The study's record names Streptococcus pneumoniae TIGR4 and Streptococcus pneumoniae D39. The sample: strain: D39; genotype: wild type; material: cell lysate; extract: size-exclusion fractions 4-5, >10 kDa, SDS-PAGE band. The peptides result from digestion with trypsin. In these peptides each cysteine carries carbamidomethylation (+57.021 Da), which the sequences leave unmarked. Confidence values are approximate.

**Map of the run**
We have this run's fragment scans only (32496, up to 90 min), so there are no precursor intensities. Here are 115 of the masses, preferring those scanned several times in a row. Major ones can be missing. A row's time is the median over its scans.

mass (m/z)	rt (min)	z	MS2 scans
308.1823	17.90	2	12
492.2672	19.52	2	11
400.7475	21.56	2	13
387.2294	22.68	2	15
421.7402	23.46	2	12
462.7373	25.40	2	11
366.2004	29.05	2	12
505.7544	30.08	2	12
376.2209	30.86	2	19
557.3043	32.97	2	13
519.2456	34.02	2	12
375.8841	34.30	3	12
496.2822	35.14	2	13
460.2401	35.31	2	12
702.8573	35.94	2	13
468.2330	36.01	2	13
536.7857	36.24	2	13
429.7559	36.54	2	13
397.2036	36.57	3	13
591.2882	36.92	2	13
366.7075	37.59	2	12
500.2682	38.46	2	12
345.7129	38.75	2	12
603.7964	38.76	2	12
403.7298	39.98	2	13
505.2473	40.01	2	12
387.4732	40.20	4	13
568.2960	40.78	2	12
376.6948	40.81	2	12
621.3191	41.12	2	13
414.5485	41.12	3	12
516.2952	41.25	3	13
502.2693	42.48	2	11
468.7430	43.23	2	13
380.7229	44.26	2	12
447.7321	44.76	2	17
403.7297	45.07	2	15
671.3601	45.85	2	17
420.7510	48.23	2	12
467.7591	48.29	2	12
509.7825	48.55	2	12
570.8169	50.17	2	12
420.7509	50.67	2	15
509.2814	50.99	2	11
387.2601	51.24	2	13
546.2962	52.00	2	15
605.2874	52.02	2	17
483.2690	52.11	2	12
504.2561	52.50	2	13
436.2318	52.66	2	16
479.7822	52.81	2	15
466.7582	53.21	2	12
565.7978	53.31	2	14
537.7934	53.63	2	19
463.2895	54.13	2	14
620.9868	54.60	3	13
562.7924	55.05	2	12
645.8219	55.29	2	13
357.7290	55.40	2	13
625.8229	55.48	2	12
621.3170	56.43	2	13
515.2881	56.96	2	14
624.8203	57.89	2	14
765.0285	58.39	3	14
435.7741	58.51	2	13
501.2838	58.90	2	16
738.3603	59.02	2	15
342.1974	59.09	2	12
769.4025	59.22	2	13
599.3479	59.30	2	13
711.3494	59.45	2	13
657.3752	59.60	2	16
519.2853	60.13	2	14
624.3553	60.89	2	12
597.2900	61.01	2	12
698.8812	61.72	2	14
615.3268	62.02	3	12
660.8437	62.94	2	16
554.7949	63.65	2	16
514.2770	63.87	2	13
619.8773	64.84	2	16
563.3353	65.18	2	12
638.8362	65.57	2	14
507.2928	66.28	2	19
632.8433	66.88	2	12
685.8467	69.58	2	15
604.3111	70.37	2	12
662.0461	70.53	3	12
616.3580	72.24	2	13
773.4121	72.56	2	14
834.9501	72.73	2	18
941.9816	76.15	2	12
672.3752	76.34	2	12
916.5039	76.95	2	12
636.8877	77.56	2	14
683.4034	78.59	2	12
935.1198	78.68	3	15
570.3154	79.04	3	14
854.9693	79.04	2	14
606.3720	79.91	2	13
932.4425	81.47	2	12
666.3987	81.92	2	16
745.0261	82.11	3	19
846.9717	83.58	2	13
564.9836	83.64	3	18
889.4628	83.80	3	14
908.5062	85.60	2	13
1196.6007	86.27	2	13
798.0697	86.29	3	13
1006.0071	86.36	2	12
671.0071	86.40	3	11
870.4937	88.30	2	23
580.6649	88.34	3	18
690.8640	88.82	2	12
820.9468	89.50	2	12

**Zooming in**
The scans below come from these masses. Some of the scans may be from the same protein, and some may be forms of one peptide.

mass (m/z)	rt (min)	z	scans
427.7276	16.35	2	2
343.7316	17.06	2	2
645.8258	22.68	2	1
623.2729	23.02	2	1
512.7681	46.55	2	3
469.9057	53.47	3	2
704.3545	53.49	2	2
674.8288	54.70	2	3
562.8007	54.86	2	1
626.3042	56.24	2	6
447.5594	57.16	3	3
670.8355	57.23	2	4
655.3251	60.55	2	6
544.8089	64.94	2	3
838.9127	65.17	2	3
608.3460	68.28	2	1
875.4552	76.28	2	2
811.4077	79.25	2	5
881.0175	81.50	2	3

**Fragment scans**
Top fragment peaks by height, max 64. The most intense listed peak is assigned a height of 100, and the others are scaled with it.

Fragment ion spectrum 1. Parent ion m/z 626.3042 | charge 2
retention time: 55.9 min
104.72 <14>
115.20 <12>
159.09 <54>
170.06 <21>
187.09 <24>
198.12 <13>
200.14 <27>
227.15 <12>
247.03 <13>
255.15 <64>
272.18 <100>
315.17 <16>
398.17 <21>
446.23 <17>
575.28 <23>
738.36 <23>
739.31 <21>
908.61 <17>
Best candidate: WIDVYENQGK
Certainty: highly likely
From: Oligoendopeptidase F (pepF, A0A0H2ZL72)
Fragment assignments: 446.23 y4, 575.28 y5, 738.36 y6, 315.17 y3-NH3, 272.18 a2, 159.09 imm. W

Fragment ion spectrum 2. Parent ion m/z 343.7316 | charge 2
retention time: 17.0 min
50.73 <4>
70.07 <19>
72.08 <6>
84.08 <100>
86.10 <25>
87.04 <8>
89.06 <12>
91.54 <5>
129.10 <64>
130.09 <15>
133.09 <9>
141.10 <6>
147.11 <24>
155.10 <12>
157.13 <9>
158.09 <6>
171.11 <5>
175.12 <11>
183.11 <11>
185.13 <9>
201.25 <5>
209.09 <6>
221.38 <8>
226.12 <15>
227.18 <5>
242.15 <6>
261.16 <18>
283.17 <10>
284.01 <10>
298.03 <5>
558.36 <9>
Best candidate: no confident match

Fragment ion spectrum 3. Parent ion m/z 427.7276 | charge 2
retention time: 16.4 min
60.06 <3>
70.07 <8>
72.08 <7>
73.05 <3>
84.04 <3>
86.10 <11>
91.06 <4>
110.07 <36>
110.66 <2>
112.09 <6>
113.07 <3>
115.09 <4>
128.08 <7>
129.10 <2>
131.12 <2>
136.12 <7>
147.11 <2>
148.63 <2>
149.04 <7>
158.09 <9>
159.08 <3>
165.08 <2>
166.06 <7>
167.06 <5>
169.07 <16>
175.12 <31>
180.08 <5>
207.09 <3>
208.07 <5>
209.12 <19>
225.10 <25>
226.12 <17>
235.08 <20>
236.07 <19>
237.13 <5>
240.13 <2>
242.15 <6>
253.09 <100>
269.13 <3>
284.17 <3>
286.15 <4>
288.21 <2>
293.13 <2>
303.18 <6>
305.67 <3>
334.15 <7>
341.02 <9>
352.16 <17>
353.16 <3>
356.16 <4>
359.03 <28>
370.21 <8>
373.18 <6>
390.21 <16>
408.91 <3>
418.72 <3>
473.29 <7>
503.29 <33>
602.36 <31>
Best candidate: DHVLSQR
Certainty: almost certain
From: Oligoendopeptidase F (pepF, A0A0H2ZL72)
Fragment assignments: 175.12 y1, 303.18 y2, 390.21 y3, 503.29 y4, 602.36 y5, 370.21 y6^2+, 253.09 b2, 352.16 b3, 158.09 y1-NH3, 286.15 y2-NH3, 373.18 y3-NH3, 235.08 b2-H2O, 334.15 b3-H2O, 225.10 a2, 418.72 prec-H2O^2+, 237.13 internal HV, 72.08 imm. V, 84.04 imm. Q-NH3, 86.10 imm. L/I, 110.07 imm. H, 112.09 imm. R-NH3

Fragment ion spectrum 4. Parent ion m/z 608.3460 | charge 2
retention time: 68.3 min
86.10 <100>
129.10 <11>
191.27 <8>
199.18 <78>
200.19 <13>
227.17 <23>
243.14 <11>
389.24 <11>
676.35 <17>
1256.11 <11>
Best candidate: IIEAIESALEK
Certainty: highly likely
From: Type I restriction-modification system, S subunit (hsdS, A0A0H2ZM63)
Fragment assignments: 389.24 y3, 676.35 y6, 227.17 b2, 129.10 y1-H2O, 199.18 a2, 86.10 imm. L/I

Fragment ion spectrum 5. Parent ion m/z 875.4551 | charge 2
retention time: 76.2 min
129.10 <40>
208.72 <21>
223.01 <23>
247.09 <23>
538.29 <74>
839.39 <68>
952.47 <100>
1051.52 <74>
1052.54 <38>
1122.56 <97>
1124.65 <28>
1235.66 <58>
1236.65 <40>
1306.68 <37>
Best candidate: KAEDALAVLGEDYLSR
Certainty: highly likely
From: Oligoendopeptidase F (pepF, A0A0H2ZL72)
Fragment assignments: 538.29 y4, 839.39 y7, 952.47 y8, 1051.52 y9, 1122.56 y10, 1235.66 y11, 1306.68 y12

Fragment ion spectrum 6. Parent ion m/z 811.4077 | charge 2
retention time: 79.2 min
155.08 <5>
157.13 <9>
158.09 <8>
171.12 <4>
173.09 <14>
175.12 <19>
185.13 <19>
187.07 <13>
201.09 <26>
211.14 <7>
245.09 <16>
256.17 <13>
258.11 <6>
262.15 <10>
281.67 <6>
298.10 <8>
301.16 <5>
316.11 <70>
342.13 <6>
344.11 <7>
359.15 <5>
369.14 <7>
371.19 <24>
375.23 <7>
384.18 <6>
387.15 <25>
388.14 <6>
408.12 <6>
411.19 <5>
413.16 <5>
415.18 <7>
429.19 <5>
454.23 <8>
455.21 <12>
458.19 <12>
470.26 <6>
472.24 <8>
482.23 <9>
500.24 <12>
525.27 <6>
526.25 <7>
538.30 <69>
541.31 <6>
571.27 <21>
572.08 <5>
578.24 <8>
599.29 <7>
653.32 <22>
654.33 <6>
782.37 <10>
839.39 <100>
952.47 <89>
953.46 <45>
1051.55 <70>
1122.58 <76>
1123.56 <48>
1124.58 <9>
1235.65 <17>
Relative to scan 5, the neutral mass is about 128.09 Da lighter. Shared peaks include scan 5's y4, y7, y8, y9, y10 and y11.
Best candidate: AEDALAVLGEDYLSR
Certainty: almost certain
From: Oligoendopeptidase F (pepF, A0A0H2ZL72)
Fragment assignments: 175.12 y1, 262.15 y2, 538.30 y4, 653.32 y5, 782.37 y6, 839.39 y7, 952.47 y8, 1051.55 y9, 1122.58 y10, 1235.65 y11, 201.09 b2, 316.11 b3, 387.15 b4, 500.24 b5, 571.27 b6, 158.09 y1-NH3, 411.19 y7-H2O^2+, 298.10 b3-H2O, 369.14 b4-H2O, 482.23 b5-H2O, 173.09 a2, 472.24 a5, 157.13 internal AL-CO, 185.13 internal AL, 187.07 internal DA, 256.17 internal ALA, 371.19 internal DALA, 415.18 internal LGED

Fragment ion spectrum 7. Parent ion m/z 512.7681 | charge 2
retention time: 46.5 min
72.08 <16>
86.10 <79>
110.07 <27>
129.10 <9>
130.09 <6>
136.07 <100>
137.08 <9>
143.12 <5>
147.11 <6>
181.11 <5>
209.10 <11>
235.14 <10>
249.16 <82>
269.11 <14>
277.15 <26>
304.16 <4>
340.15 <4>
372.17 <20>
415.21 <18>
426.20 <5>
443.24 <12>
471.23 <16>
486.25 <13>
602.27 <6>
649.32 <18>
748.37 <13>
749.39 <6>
Best candidate: LYVYAHMK
Certainty: almost certain
From: Oligoendopeptidase F (pepF, A0A0H2ZL72)
Fragment assignments: 147.11 y1, 415.21 y3, 486.25 y4, 649.32 y5, 748.37 y6, 277.15 b2, 129.10 y1-H2O, 130.09 y1-NH3, 249.16 a2, 209.10 internal AH, 269.11 internal HM, 372.17 internal YAH, 426.20 internal YVY, 471.23 internal VYAH, 72.08 imm. V, 86.10 imm. L/I, 110.07 imm. H, 136.07 imm. Y, 137.08 imm. Y isotope

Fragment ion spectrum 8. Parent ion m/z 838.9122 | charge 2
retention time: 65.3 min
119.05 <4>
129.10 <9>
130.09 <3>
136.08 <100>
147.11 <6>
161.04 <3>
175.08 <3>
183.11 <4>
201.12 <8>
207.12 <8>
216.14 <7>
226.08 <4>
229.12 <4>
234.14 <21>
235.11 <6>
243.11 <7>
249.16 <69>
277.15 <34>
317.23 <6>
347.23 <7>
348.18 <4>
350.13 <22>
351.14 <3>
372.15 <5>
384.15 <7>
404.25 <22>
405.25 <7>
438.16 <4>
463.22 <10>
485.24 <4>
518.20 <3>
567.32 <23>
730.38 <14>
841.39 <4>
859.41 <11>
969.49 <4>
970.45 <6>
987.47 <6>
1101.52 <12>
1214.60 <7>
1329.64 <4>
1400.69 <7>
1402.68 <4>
Best candidate: LYADLNQEYYGLSK
Certainty: almost certain
From: Oligoendopeptidase F (pepF, A0A0H2ZL72)
Fragment assignments: 147.11 y1, 234.14 y2, 347.23 y3, 404.25 y4, 567.32 y5, 730.38 y6, 859.41 y7, 987.47 y8, 1101.52 y9, 1214.60 y10, 1329.64 y11, 1400.69 y12, 277.15 b2, 463.22 b4, 129.10 y1-H2O, 130.09 y1-NH3, 216.14 y2-H2O, 841.39 y7-H2O, 970.45 y8-NH3, 485.24 y8-H2O^2+, 249.16 a2, 183.11 internal LS-H2O, 201.12 internal LS, 229.12 internal DL, 235.11 internal YA, 243.11 internal NQ, 350.13 internal YAD, 136.08 imm. Y

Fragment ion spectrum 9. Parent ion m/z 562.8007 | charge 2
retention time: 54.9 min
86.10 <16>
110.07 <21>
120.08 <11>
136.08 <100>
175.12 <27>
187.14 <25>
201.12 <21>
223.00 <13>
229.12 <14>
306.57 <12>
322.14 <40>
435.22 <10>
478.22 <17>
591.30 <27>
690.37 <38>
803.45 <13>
Best candidate: TGYIVITSDR
Certainty: highly likely
From: ATP synthase gamma chain (atpG, Q04HT8)
Fragment assignments: 175.12 y1, 478.22 y4, 591.30 y5, 690.37 y6, 803.45 y7, 322.14 b3, 435.22 b4, 86.10 imm. L/I, 136.08 imm. Y

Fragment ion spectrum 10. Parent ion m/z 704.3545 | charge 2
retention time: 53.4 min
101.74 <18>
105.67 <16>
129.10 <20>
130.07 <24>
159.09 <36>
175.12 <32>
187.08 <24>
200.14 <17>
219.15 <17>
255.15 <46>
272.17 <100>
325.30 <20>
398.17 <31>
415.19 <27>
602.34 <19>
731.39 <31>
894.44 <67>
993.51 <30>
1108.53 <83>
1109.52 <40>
Compared with scan 1, this peptide measures about 156.10 Da heavier. Moved by the same mass: scan 1's y4 to 602.34 (y5 here), y5 to 731.39 (y6 here), y6 to 894.44 (y7 here).
Best candidate: WIDVYENQGKR
Certainty: almost certain
From: Oligoendopeptidase F (pepF, A0A0H2ZL72)
Fragment assignments: 175.12 y1, 602.34 y5, 731.39 y6, 894.44 y7, 993.51 y8, 1108.53 y9, 415.19 b3, 272.17 a2, 159.09 imm. W

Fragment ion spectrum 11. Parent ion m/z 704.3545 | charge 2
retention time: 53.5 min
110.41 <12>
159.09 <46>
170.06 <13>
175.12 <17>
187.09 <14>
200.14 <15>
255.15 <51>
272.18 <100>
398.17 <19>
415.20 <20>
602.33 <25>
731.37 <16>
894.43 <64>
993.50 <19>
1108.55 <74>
The same precursor as scan 10 and at about the same time. Shared peaks include scan 10's b3, y1, y5, y6, y7, y8 and y9.
Best candidate: WIDVYENQGKR
Certainty: almost certain
From: Oligoendopeptidase F (pepF, A0A0H2ZL72)
Fragment assignments: 175.12 y1, 602.33 y5, 731.37 y6, 894.43 y7, 993.50 y8, 1108.55 y9, 415.20 b3, 272.18 a2, 159.09 imm. W

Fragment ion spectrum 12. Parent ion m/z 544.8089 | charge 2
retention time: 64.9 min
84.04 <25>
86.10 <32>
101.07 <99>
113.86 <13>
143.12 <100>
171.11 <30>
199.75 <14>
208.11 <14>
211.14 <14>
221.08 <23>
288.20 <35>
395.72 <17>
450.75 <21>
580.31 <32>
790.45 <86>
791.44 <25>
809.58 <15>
Best candidate: GIQPLYELR
Certainty: almost certain
From: ATP synthase gamma chain (atpG, Q04HT8)
Fragment assignments: 288.20 y2, 580.31 y4, 790.45 y6, 395.72 y6^2+, 171.11 b2, 450.75 y7-H2O^2+, 143.12 a2, 211.14 internal PL, 84.04 imm. E-H2O, 86.10 imm. L/I, 101.07 imm. Q

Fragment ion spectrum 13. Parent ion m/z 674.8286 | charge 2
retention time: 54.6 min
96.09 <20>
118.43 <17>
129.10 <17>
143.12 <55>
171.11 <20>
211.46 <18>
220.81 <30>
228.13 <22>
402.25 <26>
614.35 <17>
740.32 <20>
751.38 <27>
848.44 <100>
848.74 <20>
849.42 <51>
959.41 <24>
Best candidate: GLSDQPSFDQVR
Certainty: highly likely
From: ATP synthase gamma chain (atpG, Q04HT8)
Fragment assignments: 402.25 y3, 751.38 y6, 848.44 y7, 171.11 b2, 143.12 a2

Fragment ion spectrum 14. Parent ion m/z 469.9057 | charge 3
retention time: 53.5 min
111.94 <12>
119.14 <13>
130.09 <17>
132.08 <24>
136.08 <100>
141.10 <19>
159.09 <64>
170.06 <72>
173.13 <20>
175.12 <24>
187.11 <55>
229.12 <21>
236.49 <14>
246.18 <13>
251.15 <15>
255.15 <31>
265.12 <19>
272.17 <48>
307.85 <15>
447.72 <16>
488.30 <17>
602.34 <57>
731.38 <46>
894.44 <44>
Same neutral mass as scan 10, in a different charge state and at about the same time. Recurring here: scan 10's y1, y5, y6 and y7.
Best candidate: WIDVYENQGKR
Certainty: almost certain
From: Oligoendopeptidase F (pepF, A0A0H2ZL72)
Fragment assignments: 175.12 y1, 488.30 y4, 602.34 y5, 731.38 y6, 894.44 y7, 447.72 y7^2+, 272.17 a2, 229.12 internal ID, 136.08 imm. Y, 159.09 imm. W

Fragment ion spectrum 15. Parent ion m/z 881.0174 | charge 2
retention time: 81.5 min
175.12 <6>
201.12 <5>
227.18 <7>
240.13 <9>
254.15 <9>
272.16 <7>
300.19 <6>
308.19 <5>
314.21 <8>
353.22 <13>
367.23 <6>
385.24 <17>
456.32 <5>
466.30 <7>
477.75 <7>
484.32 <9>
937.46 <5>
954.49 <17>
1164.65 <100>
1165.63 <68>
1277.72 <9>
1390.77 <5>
Best candidate: VASILIPLPPLSEQQR
Certainty: highly likely
From: Type I restriction-modification system, S subunit (hsdS, A0A0H2ZM63)
Fragment assignments: 175.12 y1, 954.49 y8, 477.75 y8^2+, 1164.65 y10, 1277.72 y11, 484.32 b5, 937.46 y8-NH3, 240.13 b3-H2O, 353.22 b4-H2O, 466.30 b5-H2O, 456.32 a5, 201.12 internal SI, 227.18 internal IL

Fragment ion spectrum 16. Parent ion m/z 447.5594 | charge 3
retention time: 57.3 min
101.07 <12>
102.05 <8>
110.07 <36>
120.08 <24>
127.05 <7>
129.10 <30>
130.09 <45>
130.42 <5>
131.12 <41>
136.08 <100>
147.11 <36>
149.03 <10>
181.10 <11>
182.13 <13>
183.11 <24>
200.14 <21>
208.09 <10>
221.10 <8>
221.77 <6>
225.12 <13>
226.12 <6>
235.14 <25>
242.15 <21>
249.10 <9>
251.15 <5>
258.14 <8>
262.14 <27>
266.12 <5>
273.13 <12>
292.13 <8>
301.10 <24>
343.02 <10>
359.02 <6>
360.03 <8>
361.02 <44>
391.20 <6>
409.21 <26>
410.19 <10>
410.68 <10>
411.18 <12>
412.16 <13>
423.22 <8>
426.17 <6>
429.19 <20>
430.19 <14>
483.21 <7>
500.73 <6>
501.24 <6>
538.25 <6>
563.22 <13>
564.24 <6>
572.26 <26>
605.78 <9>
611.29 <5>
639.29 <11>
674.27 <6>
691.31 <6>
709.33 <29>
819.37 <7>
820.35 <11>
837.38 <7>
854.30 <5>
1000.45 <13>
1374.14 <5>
Best candidate: LQVYQHYFDK
Certainty: almost certain
From: Oligoendopeptidase F (pepF, A0A0H2ZL72)
Fragment assignments: 147.11 y1, 262.14 y2, 409.21 y3, 572.26 y4, 709.33 y5, 837.38 y6, 1000.45 y7, 500.73 y7^2+, 242.15 b2, 129.10 y1-H2O, 391.20 y3-H2O, 691.31 y5-H2O, 819.37 y6-H2O, 820.35 y6-NH3, 410.19 y6-H2O^2+, 410.68 y6-NH3^2+, 605.78 y9-NH3^2+, 225.12 b2-NH3, 292.13 internal YQ, 426.17 internal YFD, 563.22 internal HYFD, 101.07 imm. Q, 110.07 imm. H, 120.08 imm. F, 136.08 imm. Y, 501.24 y7^2+ isotope

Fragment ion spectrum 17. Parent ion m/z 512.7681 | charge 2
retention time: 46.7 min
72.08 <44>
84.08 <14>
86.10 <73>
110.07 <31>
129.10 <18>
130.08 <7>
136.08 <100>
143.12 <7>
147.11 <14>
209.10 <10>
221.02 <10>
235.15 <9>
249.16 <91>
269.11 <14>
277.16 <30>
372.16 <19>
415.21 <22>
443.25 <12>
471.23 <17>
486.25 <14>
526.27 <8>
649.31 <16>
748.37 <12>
Same precursor as scan 7 and at about the same time. Recurring here: that scan's b2, y1, y3, y4, y5 and y6.
Best candidate: LYVYAHMK
Certainty: almost certain
From: Oligoendopeptidase F (pepF, A0A0H2ZL72)
Fragment assignments: 147.11 y1, 415.21 y3, 486.25 y4, 649.31 y5, 748.37 y6, 277.16 b2, 129.10 y1-H2O, 130.08 y1-NH3, 249.16 a2, 209.10 internal AH, 269.11 internal HM, 471.23 internal VYAH, 72.08 imm. V, 84.08 imm. K-NH3, 86.10 imm. L/I, 110.07 imm. H, 136.08 imm. Y

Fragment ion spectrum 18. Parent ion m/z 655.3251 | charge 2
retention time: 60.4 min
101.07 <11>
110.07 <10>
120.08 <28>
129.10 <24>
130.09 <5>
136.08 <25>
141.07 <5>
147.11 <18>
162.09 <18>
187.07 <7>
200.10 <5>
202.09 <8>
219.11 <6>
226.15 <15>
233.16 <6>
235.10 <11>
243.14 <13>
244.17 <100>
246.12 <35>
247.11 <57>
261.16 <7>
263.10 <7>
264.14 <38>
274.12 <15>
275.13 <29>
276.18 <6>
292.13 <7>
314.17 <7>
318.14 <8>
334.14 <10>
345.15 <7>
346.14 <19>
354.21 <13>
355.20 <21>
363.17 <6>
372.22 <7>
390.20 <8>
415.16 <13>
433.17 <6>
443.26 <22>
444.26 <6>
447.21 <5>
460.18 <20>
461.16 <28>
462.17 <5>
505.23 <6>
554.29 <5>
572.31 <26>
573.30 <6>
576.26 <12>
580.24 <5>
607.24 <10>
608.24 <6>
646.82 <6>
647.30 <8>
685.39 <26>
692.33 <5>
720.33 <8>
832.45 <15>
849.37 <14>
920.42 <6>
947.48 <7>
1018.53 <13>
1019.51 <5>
Best candidate: QYADFLEAQPK
Certainty: almost certain
From: Oligoendopeptidase F (pepF, A0A0H2ZL72)
Fragment assignments: 147.11 y1, 244.17 y2, 372.22 y3, 443.26 y4, 572.31 y5, 685.39 y6, 832.45 y7, 947.48 y8, 1018.53 y9, 292.13 b2, 363.17 b3, 130.09 y1-NH3, 354.21 y3-H2O, 355.20 y3-NH3, 554.29 y5-H2O, 274.12 b2-H2O, 345.15 b3-H2O, 346.14 b3-NH3, 460.18 b4-H2O, 461.16 b4-NH3, 607.24 b5-H2O, 608.24 b5-NH3, 720.33 b6-H2O, 849.37 b7-H2O, 920.42 b8-H2O, 101.07 a1, 264.14 a2, 646.82 prec-NH3^2+, 187.07 internal AD, 200.10 internal AQ, 233.16 internal FL-CO, 243.14 internal LE, 261.16 internal FL, 314.17 internal LEA, 334.14 internal ADF, 505.23 internal DFLE, 120.08 imm. F, 136.08 imm. Y

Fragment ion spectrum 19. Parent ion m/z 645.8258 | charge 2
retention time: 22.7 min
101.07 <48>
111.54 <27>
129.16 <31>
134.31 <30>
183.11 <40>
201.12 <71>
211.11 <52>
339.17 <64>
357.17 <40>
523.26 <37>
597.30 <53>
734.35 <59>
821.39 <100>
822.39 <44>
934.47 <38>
Best candidate: EVQLSHGTYTR
Certainty: highly likely
From: Oligoendopeptidase F (pepF, A0A0H2ZL72)
Fragment assignments: 597.30 y5, 734.35 y6, 821.39 y7, 934.47 y8, 357.17 b3, 523.26 y4-NH3, 211.11 b2-H2O, 339.17 b3-H2O, 201.12 a2, 101.07 imm. Q

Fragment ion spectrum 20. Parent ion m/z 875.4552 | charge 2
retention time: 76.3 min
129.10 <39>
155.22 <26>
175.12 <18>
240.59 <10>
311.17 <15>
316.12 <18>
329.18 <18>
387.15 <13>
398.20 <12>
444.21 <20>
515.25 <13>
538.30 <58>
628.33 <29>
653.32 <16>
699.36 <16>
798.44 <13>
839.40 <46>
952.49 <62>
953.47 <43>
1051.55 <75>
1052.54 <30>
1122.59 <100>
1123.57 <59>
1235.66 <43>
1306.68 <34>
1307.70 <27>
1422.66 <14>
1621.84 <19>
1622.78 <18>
The same precursor as scan 5 and at about the same time. Shared peaks include scan 5's y4, y7, y8, y9, y10, y11 and y12.
Best candidate: KAEDALAVLGEDYLSR
Certainty: almost certain
From: Oligoendopeptidase F (pepF, A0A0H2ZL72)
Fragment assignments: 175.12 y1, 538.30 y4, 653.32 y5, 839.40 y7, 952.49 y8, 1051.55 y9, 1122.59 y10, 1235.66 y11, 1306.68 y12, 1621.84 y15, 329.18 b3, 444.21 b4, 515.25 b5, 628.33 b6, 699.36 b7, 798.44 b8, 311.17 b3-H2O, 316.12 internal AED, 387.15 internal AEDA

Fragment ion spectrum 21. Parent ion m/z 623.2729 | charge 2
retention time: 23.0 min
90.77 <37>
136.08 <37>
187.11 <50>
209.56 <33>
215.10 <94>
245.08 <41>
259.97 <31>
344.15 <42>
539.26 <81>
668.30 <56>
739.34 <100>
Best candidate: VDEYAESYNR
Certainty: almost certain
From: Type I restriction-modification system, S subunit (hsdS, A0A0H2ZM63)
Fragment assignments: 539.26 y4, 668.30 y5, 739.34 y6, 215.10 b2, 344.15 b3, 187.11 a2, 136.08 imm. Y

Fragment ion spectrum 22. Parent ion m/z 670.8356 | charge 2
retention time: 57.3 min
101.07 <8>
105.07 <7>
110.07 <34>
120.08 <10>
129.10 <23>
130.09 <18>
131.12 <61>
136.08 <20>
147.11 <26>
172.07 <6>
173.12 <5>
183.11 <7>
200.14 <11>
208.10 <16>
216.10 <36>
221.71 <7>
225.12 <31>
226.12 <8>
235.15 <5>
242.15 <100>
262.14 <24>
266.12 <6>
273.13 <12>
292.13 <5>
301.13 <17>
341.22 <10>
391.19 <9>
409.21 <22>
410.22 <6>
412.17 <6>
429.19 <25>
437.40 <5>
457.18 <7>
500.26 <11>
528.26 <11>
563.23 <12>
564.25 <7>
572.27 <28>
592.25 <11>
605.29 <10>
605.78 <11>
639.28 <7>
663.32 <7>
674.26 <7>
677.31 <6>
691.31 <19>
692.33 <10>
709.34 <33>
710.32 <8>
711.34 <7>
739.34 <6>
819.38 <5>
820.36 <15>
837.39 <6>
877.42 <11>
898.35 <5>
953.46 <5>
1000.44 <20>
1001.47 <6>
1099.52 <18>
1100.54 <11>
Same neutral mass as scan 16, at another charge and at about the same time. The peaks in common include that scan's b2, y1, y2, y3, y4, y5, y6 and y7.
Best candidate: LQVYQHYFDK
Certainty: almost certain
From: Oligoendopeptidase F (pepF, A0A0H2ZL72)
Fragment assignments: 147.11 y1, 262.14 y2, 409.21 y3, 572.27 y4, 709.34 y5, 837.39 y6, 1000.44 y7, 1099.52 y8, 242.15 b2, 341.22 b3, 129.10 y1-H2O, 130.09 y1-NH3, 391.19 y3-H2O, 691.31 y5-H2O, 819.38 y6-H2O, 820.36 y6-NH3, 605.29 y9-H2O^2+, 605.78 y9-NH3^2+, 225.12 b2-NH3, 266.12 internal QH, 273.13 internal HY-CO, 301.13 internal HY, 429.19 internal YQH, 592.25 internal YQHY, 101.07 imm. Q, 110.07 imm. H, 120.08 imm. F, 136.08 imm. Y

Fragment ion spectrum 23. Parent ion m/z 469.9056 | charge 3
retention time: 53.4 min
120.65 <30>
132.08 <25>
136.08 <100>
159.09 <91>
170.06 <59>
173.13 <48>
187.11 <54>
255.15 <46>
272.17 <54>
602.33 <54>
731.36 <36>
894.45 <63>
Best candidate: WIDVYENQGKR
Certainty: about even
From: Oligoendopeptidase F (pepF, A0A0H2ZL72), if the peptide is right
Fragment assignments: 602.33 y5, 894.45 y7, 272.17 a2, 136.08 imm. Y, 159.09 imm. W

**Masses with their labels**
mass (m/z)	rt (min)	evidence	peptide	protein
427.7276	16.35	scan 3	DHVLSQR	pepF
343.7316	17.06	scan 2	unlabelled	-
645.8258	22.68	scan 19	EVQLSHGTYTR	pepF
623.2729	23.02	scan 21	VDEYAESYNR	hsdS
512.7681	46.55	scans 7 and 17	LYVYAHMK	pepF
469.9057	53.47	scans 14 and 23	WIDVYENQGKR	pepF
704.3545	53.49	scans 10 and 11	WIDVYENQGKR	pepF
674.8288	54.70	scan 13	GLSDQPSFDQVR	atpG
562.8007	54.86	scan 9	TGYIVITSDR	atpG
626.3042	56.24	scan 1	WIDVYENQGK	pepF
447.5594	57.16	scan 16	LQVYQHYFDK	pepF
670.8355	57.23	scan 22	LQVYQHYFDK	pepF
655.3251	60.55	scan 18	QYADFLEAQPK	pepF
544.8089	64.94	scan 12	GIQPLYELR	atpG
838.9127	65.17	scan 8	LYADLNQEYYGLSK	pepF
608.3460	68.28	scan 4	IIEAIESALEK	hsdS
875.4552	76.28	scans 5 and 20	KAEDALAVLGEDYLSR	pepF
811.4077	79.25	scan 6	AEDALAVLGEDYLSR	pepF
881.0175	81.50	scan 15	VASILIPLPPLSEQQR	hsdS

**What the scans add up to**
- Scans 1, 3, 5, 6, 7, 8, 10, 11, 14, 16, 17, 18, 19, 20 and 22: 10 peptides of Oligoendopeptidase F (pepF, A0A0H2ZL72). These scans cover residues 71-78, 120-140, 146-152, 191-201, 321-336, 345-355 and 484-497 of its 600 residues. Scan 23 may belong here too.
- Scans 4, 15 and 21: 3 peptides of Type I restriction-modification system, S subunit (hsdS, A0A0H2ZM63). These scans cover residues 226-262 of its 522 residues.
- Scans 9, 12 and 13: 3 peptides of ATP synthase gamma chain (atpG, Q04HT8). These scans cover residues 79-88 and 133-153 of its 292 residues.